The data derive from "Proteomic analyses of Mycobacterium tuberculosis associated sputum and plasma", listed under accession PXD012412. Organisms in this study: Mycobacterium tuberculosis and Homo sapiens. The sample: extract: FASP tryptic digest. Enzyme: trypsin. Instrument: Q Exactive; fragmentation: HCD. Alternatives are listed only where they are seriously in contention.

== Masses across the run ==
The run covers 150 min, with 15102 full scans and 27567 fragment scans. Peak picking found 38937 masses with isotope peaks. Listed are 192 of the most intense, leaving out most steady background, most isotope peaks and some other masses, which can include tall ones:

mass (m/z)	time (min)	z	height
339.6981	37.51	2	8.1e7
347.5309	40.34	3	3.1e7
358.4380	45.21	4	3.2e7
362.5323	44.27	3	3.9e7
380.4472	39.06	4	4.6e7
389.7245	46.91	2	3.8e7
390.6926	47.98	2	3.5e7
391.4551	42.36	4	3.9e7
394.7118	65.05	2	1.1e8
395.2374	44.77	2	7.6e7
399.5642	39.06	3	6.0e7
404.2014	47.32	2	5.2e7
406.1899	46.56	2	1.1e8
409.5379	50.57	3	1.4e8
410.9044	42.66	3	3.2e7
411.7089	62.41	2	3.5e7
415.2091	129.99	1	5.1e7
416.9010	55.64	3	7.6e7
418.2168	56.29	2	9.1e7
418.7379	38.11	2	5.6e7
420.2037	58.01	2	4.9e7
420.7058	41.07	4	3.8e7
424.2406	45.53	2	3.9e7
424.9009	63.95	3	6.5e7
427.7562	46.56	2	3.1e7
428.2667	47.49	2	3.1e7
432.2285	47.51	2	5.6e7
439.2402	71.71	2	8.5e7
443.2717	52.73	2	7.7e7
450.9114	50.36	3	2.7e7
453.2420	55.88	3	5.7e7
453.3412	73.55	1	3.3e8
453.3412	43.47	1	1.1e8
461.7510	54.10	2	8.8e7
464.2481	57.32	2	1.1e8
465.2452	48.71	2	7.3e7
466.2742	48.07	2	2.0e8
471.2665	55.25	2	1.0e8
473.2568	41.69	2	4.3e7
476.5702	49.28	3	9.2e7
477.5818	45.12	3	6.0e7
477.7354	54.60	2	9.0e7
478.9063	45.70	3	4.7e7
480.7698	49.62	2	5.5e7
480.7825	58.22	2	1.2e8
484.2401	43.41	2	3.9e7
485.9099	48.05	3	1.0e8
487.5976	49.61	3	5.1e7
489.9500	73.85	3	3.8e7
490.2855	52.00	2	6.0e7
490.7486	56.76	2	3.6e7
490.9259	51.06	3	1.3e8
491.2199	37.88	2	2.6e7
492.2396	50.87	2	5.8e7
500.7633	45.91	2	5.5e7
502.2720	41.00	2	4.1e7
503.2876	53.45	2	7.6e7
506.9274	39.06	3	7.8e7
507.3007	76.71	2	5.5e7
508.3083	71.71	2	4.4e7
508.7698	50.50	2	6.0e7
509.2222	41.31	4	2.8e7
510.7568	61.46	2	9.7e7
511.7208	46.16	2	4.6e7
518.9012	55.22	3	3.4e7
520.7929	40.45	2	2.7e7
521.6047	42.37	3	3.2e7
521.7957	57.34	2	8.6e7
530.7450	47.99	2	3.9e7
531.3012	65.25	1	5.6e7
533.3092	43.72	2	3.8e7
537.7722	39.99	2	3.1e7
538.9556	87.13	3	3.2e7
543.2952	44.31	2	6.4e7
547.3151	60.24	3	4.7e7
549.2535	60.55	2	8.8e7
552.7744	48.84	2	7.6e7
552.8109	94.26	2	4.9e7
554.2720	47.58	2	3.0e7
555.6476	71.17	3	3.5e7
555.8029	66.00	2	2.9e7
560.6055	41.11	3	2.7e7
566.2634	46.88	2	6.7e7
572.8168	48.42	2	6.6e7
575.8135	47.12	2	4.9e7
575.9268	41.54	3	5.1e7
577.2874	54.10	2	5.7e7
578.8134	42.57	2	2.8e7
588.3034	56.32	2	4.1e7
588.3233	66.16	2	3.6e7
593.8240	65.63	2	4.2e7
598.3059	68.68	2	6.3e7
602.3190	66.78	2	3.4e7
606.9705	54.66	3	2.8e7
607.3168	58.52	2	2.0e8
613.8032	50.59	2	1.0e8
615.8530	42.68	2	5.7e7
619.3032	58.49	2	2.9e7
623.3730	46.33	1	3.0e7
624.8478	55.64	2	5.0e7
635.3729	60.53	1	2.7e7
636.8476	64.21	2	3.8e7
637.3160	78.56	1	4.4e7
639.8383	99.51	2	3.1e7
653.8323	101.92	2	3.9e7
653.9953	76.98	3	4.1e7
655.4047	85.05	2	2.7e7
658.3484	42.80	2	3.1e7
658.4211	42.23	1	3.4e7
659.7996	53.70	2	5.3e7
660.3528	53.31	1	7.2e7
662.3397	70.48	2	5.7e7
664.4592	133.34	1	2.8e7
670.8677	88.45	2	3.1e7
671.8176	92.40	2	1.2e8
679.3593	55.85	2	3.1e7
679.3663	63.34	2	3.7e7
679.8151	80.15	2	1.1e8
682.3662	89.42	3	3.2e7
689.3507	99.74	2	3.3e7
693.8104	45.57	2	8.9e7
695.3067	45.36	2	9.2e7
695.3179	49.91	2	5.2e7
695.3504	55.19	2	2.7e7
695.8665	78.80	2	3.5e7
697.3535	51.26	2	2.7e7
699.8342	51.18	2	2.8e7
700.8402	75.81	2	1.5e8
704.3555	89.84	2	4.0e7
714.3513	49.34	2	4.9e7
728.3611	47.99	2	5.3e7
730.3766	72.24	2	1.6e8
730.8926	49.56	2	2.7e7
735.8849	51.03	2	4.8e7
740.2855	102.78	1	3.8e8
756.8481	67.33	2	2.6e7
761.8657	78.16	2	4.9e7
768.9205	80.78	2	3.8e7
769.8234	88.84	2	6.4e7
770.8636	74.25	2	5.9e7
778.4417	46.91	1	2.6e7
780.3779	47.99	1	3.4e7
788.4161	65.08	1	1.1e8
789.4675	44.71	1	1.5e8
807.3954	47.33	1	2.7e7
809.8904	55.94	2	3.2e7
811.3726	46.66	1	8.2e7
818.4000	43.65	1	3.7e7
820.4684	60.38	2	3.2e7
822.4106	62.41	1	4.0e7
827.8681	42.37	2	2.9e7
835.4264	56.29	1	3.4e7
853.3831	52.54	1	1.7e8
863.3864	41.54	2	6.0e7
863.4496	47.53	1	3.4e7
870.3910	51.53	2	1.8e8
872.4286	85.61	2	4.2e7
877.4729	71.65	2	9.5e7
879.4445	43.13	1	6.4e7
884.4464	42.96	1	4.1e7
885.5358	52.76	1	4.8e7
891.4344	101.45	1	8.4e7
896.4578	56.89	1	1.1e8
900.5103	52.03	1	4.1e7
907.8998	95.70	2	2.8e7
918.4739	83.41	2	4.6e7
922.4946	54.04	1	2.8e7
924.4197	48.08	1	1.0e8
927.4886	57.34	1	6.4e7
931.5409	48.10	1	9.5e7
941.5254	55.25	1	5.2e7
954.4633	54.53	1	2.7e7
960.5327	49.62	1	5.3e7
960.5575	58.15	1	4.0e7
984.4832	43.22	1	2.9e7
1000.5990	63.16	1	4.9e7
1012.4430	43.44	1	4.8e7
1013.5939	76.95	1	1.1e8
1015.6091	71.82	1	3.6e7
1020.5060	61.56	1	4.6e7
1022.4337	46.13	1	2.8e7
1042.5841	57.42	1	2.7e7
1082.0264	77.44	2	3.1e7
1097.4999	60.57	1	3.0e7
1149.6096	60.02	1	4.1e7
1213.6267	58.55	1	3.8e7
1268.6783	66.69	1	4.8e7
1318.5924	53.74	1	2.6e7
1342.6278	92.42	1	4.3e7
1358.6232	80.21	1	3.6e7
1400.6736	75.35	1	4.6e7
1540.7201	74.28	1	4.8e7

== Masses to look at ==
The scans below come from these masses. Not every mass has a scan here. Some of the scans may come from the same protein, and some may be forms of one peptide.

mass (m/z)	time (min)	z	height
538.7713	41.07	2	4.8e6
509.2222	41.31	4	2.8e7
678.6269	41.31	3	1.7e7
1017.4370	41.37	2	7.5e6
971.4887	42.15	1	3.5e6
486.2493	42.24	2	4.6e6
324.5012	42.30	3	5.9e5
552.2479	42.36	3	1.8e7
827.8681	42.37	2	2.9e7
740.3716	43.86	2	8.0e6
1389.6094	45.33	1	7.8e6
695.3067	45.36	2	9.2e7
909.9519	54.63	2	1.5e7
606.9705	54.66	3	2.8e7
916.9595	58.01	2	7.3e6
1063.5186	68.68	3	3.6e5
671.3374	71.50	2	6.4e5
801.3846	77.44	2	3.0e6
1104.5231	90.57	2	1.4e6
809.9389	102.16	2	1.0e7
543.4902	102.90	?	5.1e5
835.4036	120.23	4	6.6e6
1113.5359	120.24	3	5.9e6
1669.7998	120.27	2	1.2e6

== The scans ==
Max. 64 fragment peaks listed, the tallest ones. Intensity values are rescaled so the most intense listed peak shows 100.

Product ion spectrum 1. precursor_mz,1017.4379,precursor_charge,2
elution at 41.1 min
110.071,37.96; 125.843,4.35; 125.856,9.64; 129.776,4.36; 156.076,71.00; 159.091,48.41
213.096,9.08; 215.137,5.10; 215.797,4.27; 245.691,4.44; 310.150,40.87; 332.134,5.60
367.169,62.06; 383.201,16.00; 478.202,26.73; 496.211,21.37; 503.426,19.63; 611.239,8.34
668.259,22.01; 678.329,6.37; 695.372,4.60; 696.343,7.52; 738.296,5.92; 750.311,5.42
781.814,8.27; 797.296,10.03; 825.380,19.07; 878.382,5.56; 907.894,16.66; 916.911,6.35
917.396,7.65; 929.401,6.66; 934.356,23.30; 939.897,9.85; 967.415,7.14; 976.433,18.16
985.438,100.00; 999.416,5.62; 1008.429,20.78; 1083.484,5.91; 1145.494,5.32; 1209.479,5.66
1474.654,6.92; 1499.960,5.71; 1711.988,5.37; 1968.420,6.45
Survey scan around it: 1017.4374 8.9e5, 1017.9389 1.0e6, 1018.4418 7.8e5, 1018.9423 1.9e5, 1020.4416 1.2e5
Ions assigned: 156.076 y1 +H; 213.096 y2 +G; 310.150 y3 +P; 367.169 y4 +G; 496.211 y5 +E; 611.239 y6 +D; 668.259 y7 +G; 797.296 y8 +E; 934.356 y9 +H; 1209.479 y11 +KM[+15.9949]; 738.296 y13^2 +HE; 781.814 y14^2 +S; 215.137 b2 +LT; 696.343 b6; 825.380 b7 +E; 939.897 b17^2; 478.202 y5-H2O; 1145.494 y11-CH4SO; 383.201 b3-H2O; 678.329 b6-H2O; 1083.484 b9-NH3; 1474.654 b13-CH4SO; 985.438 p-CH4SO^2; 1008.429 p-H2O^2; 110.071 immonium H; 159.091 immonium W
Proposed peptide: LTWASHEKM[+15.9949]HEGDEGPGH
Probability correct: 99%
From: Protein S100-A9 (S100A9, P06702)

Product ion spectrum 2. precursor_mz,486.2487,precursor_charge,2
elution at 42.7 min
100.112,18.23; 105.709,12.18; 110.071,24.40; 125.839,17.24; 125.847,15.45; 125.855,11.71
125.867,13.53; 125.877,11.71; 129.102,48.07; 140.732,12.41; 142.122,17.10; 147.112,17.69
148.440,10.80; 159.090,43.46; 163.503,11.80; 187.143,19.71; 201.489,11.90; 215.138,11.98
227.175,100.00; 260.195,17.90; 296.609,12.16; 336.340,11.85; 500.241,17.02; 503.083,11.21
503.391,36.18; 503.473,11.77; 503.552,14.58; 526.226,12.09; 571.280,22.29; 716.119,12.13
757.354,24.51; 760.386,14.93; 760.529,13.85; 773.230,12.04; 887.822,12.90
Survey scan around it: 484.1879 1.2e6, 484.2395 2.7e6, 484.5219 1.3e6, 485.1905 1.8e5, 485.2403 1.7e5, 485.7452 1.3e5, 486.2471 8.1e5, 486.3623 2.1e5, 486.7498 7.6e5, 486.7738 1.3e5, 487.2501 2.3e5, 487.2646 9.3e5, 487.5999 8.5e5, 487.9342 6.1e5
Ions assigned: 147.112 y1 +K; 500.241 y4 +SHE; 571.280 y5 +A; 757.354 y6 +W; 215.138 b2 +LT; 129.102 y1-H2O; 187.143 a2; 110.071 immonium H; 159.090 immonium W
Proposed peptide: LTWASHEK
Probability correct: 98%
From: Protein S100-A9 (S100A9, P06702)

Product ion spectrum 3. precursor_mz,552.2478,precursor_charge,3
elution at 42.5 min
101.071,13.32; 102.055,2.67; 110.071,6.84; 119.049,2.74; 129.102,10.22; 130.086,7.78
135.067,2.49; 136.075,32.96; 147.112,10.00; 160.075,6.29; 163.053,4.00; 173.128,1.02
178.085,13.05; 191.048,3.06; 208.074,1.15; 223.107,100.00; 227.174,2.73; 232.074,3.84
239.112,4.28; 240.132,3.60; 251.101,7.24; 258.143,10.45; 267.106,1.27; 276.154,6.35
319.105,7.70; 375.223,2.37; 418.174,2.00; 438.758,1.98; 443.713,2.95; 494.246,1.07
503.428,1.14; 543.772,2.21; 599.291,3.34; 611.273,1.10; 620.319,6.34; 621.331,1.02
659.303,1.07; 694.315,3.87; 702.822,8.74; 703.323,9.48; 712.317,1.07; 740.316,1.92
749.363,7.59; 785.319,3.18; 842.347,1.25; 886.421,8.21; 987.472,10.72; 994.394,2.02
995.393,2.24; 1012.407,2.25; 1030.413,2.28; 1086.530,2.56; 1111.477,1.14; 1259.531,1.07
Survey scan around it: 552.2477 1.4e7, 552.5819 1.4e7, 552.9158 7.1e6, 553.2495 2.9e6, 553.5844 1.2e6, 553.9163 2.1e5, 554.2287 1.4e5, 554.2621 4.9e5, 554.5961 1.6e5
Ions assigned: 147.112 y1 +K; 276.154 y2 +E; 375.223 y3 +V; 620.319 y6 +GST; 749.363 y7 +E; 886.421 y8 +H; 443.713 y8^2; 987.472 y9 +T; 1086.530 y10 +V; 543.772 y10^2; 659.303 y12^2 +CQ; 702.822 y13^2 +S; 251.101 b2 +SY; 129.102 y1-H2O; 130.086 y1-NH3; 258.143 y2-H2O; 599.291 y11-NH3^2; 694.315 y13-NH3^2; 223.107 a2; 163.053 int(SC-CO); 191.048 int(SC); 232.074 int(CQ); 239.112 int(TH); 267.106 int(HE); 319.105 int(SCQ); 418.174 int(SCQV); 101.071 immonium Q; 102.055 immonium E; 110.071 immonium H; 136.075 immonium Y; 703.323 y13^2 isotope
Proposed peptide: SYSCQVTHEGSTVEK
Probability correct: 99%
From: Immunoglobulin lambda constant 2 (IGLC2, P0DOY2) (or a close relative)

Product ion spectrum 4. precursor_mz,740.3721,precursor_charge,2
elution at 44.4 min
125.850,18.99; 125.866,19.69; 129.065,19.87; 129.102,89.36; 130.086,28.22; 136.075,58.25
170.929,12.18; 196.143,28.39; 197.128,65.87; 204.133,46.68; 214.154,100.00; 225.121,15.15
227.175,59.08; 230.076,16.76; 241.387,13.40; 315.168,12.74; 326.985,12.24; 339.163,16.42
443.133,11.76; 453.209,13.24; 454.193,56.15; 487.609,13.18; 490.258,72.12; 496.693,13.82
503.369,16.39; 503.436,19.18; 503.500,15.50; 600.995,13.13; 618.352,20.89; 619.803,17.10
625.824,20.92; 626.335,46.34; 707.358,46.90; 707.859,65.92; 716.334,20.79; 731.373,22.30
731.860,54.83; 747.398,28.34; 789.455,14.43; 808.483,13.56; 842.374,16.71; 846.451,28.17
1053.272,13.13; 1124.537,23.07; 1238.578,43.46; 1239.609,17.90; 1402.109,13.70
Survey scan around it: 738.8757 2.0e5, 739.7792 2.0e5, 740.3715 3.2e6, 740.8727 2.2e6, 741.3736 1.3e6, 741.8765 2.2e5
Ions assigned: 204.133 y2 +GK; 490.258 y5 +GTQ; 618.352 y6 +K; 747.398 y7 +E; 846.451 y8 +V; 1124.537 y10 +DY; 1238.578 y11 +N; 619.803 y11^2; 129.102 y1-H2O; 130.086 y1-NH3; 315.168 y3-NH3; 225.121 b2-NH3; 339.163 b3-NH3; 453.209 b4-H2O; 454.193 b4-NH3; 716.334 b6-NH3; 214.154 a2; 731.373 p-H2O^2; 731.860 p-NH3^2; 230.076 int(ND); 136.075 immonium Y
Proposed peptide: QINDYVEKGTQGK
Probability correct: 99%
From: Alpha-1-antitrypsin (SERPINA1, P01009)

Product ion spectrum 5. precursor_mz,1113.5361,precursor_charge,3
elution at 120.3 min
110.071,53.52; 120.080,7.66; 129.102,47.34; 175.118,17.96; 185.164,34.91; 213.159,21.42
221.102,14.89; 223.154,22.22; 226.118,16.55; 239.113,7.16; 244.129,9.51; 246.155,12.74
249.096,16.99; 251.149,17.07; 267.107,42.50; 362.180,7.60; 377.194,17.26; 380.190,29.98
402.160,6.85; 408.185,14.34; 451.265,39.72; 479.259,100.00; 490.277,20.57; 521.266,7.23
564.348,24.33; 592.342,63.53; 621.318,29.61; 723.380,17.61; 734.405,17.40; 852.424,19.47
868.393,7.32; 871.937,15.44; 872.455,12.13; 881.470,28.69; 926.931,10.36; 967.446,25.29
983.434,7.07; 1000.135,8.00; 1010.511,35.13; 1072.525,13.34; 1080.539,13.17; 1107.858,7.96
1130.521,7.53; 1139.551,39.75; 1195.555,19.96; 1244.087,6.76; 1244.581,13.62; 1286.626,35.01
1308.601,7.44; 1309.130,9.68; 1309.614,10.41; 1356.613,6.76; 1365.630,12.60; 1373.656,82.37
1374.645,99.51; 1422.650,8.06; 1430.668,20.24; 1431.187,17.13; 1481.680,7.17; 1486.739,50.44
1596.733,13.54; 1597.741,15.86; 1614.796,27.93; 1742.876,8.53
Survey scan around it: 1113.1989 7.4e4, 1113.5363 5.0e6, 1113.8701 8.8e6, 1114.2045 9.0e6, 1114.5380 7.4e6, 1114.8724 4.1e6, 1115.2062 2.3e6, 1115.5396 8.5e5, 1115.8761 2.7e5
Ions assigned: 175.118 y1 +R; 246.155 y2 +A; 377.194 y3 +M; 490.277 y4 +L; 621.318 y5 +M; 734.405 y6 +I; 881.470 y7 +F; 1010.511 y8 +E; 1139.551 y9 +E; 1286.626 y10 +F; 1373.656 y11 +S; 1486.739 y12 +L; 1614.796 y13 +Q; 1742.876 y14 +K; 871.937 y14^2; 1072.525 y18^2; 1244.087 y21^2 +DLD; 1308.601 y22^2 +E; 1430.668 y24^2 +IM; 213.159 b2 +VI; 479.259 b4 +EH; 592.342 b5 +I; 723.380 b6 +M; 852.424 b7 +E; 967.446 b8 +D; 1080.539 b9 +L; 1195.555 b10 +D; 1481.680 b13 +TNA; 1596.733 b14 +D; 926.931 b16^2 +KQ; 1356.613 y11-NH3; 1365.630 y23-NH3^2; 185.164 a2; 451.265 a4; 564.348 a5; 1107.858 p-NH3^3; 223.154 int(HI-CO); 239.113 int(EH-CO); 244.129 int(DK); 249.096 int(EH-H2O); 251.149 int(HI); 267.107 int(EH); 362.180 int(IEH-H2O); 380.190 int(IEH); 402.160 int(DTNA); 110.071 immonium H; 120.080 immonium F; 1244.581 y21^2 isotope; 1597.741 b14 isotope
Proposed peptide: VIEHIMEDLDTNADKQLSFEEFIMLMAR
Probability correct: 99%
From: Protein S100-A9 (S100A9, P06702)

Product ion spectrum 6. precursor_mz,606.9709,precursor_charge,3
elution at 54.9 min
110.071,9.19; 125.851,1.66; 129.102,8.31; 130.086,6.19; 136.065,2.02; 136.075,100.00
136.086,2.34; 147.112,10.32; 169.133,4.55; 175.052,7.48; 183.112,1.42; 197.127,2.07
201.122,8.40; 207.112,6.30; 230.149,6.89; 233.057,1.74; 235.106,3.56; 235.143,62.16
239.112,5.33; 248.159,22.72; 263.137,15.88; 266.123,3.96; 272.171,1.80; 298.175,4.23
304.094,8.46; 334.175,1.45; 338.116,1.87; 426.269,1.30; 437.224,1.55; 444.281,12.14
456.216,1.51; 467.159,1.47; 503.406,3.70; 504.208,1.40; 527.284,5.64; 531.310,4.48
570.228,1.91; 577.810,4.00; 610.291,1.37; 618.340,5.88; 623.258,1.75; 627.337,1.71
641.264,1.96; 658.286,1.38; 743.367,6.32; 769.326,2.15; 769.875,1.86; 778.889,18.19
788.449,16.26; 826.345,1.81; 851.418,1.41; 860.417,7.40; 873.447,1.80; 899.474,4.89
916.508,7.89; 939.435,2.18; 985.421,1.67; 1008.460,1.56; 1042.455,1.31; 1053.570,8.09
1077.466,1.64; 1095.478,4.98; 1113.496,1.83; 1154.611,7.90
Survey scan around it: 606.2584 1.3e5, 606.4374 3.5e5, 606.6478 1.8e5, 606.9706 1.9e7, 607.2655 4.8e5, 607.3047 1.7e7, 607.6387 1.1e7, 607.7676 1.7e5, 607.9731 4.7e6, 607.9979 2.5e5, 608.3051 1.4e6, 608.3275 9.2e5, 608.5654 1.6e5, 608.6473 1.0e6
Ions assigned: 147.112 y1 +K; 248.159 y2 +T; 444.281 y4 +PV; 531.310 y5 +S; 618.340 y6 +S; 788.449 y8 +GL; 916.508 y9 +Q; 1053.570 y10 +H; 527.284 y10^2; 1154.611 y11 +T; 577.810 y11^2; 627.337 y12^2 +V; 743.367 y14^2 +CE; 778.889 y15^2 +A; 860.417 y16^2 +Y; 263.137 b2 +VY; 334.175 b3 +A; 129.102 y1-H2O; 130.086 y1-NH3; 230.149 y2-H2O; 426.269 y4-H2O; 899.474 y9-NH3; 769.875 y15-H2O^2; 851.418 y16-H2O^2; 235.143 a2; 169.133 int(PV-CO); 175.052 int(AC); 183.112 int(VT-H2O); 197.127 int(PV); 201.122 int(VT); 207.112 int(YA-CO); 233.057 int(CE); 235.106 int(YA); 239.112 int(TH); 266.123 int(HQ); 298.175 int(PVT); 304.094 int(ACE); 338.116 int(YAC); 467.159 int(YACE); 110.071 immonium H; 136.075 immonium Y
Proposed peptide: VYACEVTHQGLSSPVTK
Probability correct: 99%
From: Immunoglobulin kappa light chain (P0DOX7) (or a close relative)

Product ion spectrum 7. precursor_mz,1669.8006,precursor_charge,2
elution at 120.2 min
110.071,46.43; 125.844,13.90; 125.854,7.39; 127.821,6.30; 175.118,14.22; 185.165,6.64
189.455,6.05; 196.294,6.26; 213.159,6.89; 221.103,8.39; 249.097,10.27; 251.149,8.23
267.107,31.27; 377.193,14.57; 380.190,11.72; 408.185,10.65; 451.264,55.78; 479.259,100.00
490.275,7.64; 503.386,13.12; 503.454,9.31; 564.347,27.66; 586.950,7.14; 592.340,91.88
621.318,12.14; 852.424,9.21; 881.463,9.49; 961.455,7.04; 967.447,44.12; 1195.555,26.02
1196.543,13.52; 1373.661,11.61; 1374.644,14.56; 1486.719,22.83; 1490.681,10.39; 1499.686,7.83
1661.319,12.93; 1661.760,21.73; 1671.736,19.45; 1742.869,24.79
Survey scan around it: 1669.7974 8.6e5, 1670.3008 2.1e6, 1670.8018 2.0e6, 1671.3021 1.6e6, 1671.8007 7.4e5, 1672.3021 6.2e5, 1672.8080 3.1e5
The same neutral mass as scan 5, at another charge and at about the same time. Shared peaks include that scan's y1, y3, y4, y5, y7, y11, y12 and y14.
Ions assigned: 175.118 y1 +R; 377.193 y3 +MA; 490.275 y4 +L; 621.318 y5 +M; 881.463 y7 +FI; 1373.661 y11; 1486.719 y12 +L; 1742.869 y14 +KQ; 213.159 b2 +VI; 479.259 b4 +EH; 592.340 b5 +I; 852.424 b7 +ME; 967.447 b8 +D; 1195.555 b10 +LD; 1490.681 y25-NH3^2; 185.165 a2; 451.264 a4; 564.347 a5; 249.097 int(EH-H2O); 251.149 int(HI); 267.107 int(EH); 380.190 int(IEH); 110.071 immonium H
Proposed peptide: VIEHIMEDLDTNADKQLSFEEFIMLMAR
Probability correct: 99%
From: Protein S100-A9 (S100A9, P06702)

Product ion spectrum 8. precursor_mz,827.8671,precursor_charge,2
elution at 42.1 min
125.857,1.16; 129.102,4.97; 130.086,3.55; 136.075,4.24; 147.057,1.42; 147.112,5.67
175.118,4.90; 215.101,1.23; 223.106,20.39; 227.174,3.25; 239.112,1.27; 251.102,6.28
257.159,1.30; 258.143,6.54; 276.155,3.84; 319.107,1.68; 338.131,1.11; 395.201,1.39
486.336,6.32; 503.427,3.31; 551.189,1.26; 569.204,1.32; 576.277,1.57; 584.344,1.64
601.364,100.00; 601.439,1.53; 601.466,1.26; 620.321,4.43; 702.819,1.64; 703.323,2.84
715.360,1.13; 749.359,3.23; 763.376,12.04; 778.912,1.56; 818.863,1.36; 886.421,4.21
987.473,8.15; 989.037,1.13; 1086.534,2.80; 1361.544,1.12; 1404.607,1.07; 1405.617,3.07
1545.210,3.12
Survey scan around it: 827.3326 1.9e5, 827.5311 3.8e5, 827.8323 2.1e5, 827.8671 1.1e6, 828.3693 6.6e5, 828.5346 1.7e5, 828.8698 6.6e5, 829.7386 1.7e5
Same neutral mass as scan 3, at another charge and at about the same time. The peaks in common include that scan's y1, y2, y6, y7, y8, y9, y10 and y13^2.
Ions assigned: 147.112 y1 +K; 276.155 y2 +E; 620.321 y6; 749.359 y7 +E; 886.421 y8 +H; 987.473 y9 +T; 1086.534 y10 +V; 1404.607 y13 +SCQ; 702.819 y13^2; 251.102 b2 +SY; 338.131 b3 +S; 569.204 b5 +CQ; 129.102 y1-H2O; 130.086 y1-NH3; 258.143 y2-H2O; 551.189 b5-H2O; 223.106 a2; 818.863 p-H2O^2; 319.107 int(SCQ); 136.075 immonium Y
Proposed peptide: SYSCQVTHEGSTVEK
Probability correct: 99%
From: Immunoglobulin lambda constant 2 (IGLC2, P0DOY2) (or a close relative)

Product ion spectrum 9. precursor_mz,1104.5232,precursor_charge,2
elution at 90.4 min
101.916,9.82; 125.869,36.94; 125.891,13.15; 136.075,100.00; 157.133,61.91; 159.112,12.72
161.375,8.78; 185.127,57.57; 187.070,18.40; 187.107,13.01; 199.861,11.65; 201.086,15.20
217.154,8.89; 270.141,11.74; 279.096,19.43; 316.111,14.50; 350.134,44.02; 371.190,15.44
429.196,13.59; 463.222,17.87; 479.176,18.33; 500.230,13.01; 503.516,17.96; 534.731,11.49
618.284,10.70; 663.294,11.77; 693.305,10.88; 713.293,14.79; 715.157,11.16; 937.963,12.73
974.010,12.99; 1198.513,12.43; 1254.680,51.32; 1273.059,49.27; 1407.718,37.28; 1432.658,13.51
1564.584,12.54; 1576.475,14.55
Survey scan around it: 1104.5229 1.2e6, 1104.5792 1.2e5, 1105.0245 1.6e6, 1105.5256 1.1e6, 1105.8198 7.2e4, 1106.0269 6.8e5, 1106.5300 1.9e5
Ions assigned: 217.154 y2 +VV; 1432.658 y13; 185.127 b2 +AL; 463.222 b4 +YD; 663.294 b6 +AE; 157.133 a2; 316.111 int(DAE); 350.134 int(YDA); 429.196 int(DAEL); 479.176 int(YDAE); 136.075 immonium Y
Proposed peptide: ALYDAELSQMQTHISDTSVV
Probability correct: 85%
From: Keratin, type II cytoskeletal 6A (KRT6A, P02538) (or a close relative), a common contaminant

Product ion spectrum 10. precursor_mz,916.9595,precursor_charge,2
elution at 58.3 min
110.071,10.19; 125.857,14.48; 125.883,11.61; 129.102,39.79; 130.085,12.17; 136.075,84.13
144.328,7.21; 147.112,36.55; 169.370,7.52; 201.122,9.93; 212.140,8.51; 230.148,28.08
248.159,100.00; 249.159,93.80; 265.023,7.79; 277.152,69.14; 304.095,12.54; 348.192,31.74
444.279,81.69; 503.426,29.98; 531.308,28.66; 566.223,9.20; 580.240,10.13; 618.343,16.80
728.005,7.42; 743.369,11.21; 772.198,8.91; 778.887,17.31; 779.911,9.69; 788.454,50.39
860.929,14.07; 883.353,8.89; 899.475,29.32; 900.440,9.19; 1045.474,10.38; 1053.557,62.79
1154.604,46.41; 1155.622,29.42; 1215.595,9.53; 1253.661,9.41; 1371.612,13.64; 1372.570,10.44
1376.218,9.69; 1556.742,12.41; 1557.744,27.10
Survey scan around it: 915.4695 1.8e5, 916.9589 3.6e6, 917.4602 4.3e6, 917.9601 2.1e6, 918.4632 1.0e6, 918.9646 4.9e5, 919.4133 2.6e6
Ions assigned: nothing assigned
Proposed peptide: not identified

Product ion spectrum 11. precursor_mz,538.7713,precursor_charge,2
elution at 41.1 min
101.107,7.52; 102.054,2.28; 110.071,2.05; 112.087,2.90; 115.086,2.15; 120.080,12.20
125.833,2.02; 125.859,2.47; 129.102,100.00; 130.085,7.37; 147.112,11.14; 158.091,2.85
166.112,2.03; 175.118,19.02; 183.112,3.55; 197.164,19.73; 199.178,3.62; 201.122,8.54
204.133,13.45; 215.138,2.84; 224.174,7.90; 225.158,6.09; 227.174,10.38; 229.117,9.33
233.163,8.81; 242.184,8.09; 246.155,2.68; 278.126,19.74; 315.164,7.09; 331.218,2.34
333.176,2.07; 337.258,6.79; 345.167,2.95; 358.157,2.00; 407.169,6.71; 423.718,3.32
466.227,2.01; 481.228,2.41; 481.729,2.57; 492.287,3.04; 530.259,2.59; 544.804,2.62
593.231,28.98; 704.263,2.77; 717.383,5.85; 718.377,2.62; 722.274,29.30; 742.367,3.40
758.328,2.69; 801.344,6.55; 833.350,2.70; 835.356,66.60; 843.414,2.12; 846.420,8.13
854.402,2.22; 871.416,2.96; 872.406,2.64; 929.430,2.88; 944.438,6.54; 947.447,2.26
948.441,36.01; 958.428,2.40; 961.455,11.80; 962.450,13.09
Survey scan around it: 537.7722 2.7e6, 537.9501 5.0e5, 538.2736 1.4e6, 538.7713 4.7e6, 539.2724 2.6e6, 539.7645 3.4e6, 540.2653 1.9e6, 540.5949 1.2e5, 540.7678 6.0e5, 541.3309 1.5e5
Ions assigned: 175.118 y1 +R; 278.126 y2 +C; 407.169 y3 +E; 593.231 y5 +GE; 722.274 y6 +E; 835.356 y7 +L; 948.441 y8 +L; 242.184 b2 +KL; 158.091 y1-NH3; 704.263 y6-H2O; 224.174 b2-H2O; 225.158 b2-NH3; 337.258 b3-H2O; 101.107 a1; 530.259 p-NH3^2; 199.178 int(LL-CO); 227.174 int(LL); 102.054 immonium E; 112.087 immonium R-NH3
Proposed peptide: KLLEGEECR
Probability correct: 99%
From: Keratin, type II cytoskeletal 6A (KRT6A, P02538) (or a close relative), a common contaminant

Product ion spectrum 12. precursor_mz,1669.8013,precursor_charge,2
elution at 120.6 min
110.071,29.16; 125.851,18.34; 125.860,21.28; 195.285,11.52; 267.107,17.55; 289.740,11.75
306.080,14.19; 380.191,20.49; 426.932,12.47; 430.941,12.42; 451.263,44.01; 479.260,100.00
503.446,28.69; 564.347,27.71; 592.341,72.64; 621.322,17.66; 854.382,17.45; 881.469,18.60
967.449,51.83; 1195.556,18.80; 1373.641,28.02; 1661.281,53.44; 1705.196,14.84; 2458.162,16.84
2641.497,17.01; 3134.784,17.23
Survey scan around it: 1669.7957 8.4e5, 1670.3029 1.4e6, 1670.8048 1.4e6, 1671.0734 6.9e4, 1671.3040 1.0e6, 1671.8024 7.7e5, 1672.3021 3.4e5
The same precursor as scan 7 and at about the same time. Shared peaks include scan 7's b4, b5, b8, b10, y5, y7 and y11.
Ions assigned: 621.322 y5; 881.469 y7 +FI; 1373.641 y11; 479.260 b4; 592.341 b5 +I; 967.449 b8 +MED; 1195.556 b10 +LD; 2458.162 b21; 854.382 b15-NH3^2; 451.263 a4; 564.347 a5; 1661.281 p-NH3^2; 267.107 int(EH); 380.191 int(IEH); 110.071 immonium H
Proposed peptide: VIEHIMEDLDTNADKQLSFEEFIMLMAR
Probability correct: 90%
From: Protein S100-A9 (S100A9, P06702)

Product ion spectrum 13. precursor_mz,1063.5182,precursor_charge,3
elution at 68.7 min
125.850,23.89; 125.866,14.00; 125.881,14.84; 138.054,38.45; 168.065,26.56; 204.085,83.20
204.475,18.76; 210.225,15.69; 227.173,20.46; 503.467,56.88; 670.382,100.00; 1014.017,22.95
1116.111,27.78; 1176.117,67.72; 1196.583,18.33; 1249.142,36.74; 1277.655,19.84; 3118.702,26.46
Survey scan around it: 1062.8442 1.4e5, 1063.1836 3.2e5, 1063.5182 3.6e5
Ions assigned: nothing assigned
Proposed peptide: none found

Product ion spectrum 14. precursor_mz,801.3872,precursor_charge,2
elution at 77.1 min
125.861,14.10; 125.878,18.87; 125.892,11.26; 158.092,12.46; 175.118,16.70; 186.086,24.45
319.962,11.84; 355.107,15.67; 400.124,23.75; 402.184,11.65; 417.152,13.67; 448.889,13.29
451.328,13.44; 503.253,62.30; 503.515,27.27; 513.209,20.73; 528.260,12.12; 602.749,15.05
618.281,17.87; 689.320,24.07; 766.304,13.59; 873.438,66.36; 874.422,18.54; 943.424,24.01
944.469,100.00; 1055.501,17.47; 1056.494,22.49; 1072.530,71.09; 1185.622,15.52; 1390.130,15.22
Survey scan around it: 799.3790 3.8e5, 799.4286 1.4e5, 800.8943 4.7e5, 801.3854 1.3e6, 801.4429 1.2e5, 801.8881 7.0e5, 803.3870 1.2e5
Ions assigned: 175.118 y1 +R; 503.253 y4 +AEQ; 618.281 y5 +D; 689.320 y6 +A; 873.438 y8 +AI; 944.469 y9 +A; 1072.530 y10 +Q; 1185.622 y11 +L; 417.152 b4; 158.092 y1-NH3; 1055.501 y10-NH3; 528.260 y10-NH3^2; 400.124 b4-NH3; 513.209 b5-NH3; 186.086 int(AN)
Proposed peptide: QCANLQAAIADAEQR
Probability correct: 99%
From: Keratin, type II cytoskeletal 6A (KRT6A, P02538) (or a close relative), a common contaminant

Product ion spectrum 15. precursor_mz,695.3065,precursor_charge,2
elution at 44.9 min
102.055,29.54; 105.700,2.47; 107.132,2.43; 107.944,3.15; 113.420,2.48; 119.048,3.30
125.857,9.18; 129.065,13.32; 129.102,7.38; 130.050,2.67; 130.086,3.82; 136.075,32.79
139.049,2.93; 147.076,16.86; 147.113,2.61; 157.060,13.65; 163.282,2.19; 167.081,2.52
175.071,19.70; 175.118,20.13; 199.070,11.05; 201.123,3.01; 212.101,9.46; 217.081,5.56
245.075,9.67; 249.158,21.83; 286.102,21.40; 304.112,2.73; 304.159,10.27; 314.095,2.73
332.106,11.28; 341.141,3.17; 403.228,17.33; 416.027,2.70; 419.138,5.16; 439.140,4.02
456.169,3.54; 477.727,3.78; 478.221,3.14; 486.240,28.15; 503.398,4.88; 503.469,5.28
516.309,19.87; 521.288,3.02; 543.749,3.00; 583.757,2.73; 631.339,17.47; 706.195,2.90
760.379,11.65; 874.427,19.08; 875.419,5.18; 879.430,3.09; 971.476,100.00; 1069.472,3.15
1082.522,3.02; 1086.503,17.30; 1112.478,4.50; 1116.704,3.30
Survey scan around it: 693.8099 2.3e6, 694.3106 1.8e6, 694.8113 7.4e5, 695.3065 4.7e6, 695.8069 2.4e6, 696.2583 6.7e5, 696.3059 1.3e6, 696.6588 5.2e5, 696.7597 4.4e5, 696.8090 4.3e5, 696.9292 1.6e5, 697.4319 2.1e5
Ions assigned: 175.118 y1 +R; 304.159 y2 +E; 403.228 y3 +V; 516.309 y4 +I; 631.339 y5 +D; 760.379 y6 +E; 874.427 y7 +N; 971.476 y8 +P; 486.240 y8^2; 1086.503 y9 +D; 543.749 y9^2; 175.071 b2 +SS; 304.112 b3 +E; 419.138 b4 +D; 477.727 y8-NH3^2; 1069.472 y9-NH3; 157.060 b2-H2O; 286.102 b3-H2O; 147.076 a2; 199.070 int(SE-H2O); 212.101 int(PN); 217.081 int(SE); 245.075 int(ED); 314.095 int(SED-H2O); 332.106 int(SED); 341.141 int(PNE); 456.169 int(EDPN); 102.055 immonium E
Proposed peptide: SSEDPNEDIVER
Probability correct: 99%
From: Immunoglobulin J chain (JCHAIN, P01591)

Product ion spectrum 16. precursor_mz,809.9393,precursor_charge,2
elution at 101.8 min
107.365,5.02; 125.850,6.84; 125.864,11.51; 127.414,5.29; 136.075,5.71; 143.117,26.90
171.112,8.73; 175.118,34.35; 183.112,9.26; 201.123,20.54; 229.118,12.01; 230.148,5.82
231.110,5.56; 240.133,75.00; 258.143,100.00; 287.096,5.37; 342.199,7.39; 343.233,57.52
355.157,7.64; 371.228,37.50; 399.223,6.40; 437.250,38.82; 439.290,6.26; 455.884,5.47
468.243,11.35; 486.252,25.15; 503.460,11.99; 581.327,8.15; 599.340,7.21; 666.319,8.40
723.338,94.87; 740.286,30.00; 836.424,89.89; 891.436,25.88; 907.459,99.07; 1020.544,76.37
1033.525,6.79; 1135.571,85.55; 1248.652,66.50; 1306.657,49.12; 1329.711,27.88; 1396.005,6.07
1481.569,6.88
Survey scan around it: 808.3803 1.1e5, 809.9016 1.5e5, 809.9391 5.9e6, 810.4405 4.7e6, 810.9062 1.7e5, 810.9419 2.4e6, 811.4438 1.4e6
Ions assigned: nothing assigned
Proposed peptide: no peptide assigned

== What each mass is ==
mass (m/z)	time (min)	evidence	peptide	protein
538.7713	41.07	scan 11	KLLEGEECR	KRT6A (or a close relative), a contaminant
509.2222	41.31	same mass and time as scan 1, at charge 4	LTWASHEKM[+15.9949]HEGDEGPGH	S100A9
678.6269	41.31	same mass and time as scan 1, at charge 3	LTWASHEKM[+15.9949]HEGDEGPGH	S100A9
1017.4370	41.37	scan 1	LTWASHEKM[+15.9949]HEGDEGPGH	S100A9
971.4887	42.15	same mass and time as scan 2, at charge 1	LTWASHEK	S100A9
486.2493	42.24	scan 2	LTWASHEK	S100A9
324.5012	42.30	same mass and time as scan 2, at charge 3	LTWASHEK	S100A9
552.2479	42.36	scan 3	SYSCQVTHEGSTVEK	IGLC2 (or a close relative)
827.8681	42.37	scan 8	SYSCQVTHEGSTVEK	IGLC2 (or a close relative)
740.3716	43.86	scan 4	QINDYVEKGTQGK	SERPINA1
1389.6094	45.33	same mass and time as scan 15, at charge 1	SSEDPNEDIVER	JCHAIN
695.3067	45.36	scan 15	SSEDPNEDIVER	JCHAIN
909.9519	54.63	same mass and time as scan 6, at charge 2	VYACEVTHQGLSSPVTK	Immunoglobulin kappa light chain (P0DOX7) (or a close relative)
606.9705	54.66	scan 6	VYACEVTHQGLSSPVTK	Immunoglobulin kappa light chain (P0DOX7) (or a close relative)
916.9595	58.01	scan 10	unlabelled	-
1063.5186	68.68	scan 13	unlabelled	-
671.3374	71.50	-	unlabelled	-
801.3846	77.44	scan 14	QCANLQAAIADAEQR	KRT6A (or a close relative), a contaminant
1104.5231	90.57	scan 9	ALYDAELSQMQTHISDTSVV	KRT6A (or a close relative), a contaminant
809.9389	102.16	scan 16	unlabelled	-
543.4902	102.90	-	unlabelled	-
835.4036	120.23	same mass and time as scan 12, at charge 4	VIEHIMEDLDTNADKQLSFEEFIMLMAR	S100A9
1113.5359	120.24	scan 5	VIEHIMEDLDTNADKQLSFEEFIMLMAR	S100A9
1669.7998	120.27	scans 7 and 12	VIEHIMEDLDTNADKQLSFEEFIMLMAR	S100A9

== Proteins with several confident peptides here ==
- Scans 1, 2, 5, 7 and 12: 3 peptides of Protein S100-A9 (S100A9, P06702). These scans cover residues 58-103 of its 114 residues.
- Scans 9, 11 and 14: 3 peptides of Keratin, type II cytoskeletal 6A (KRT6A, P02538), a common contaminant. These scans cover residues 300-319, 401-415 and 467-475 of its 564 residues. Each could also come from a close relative.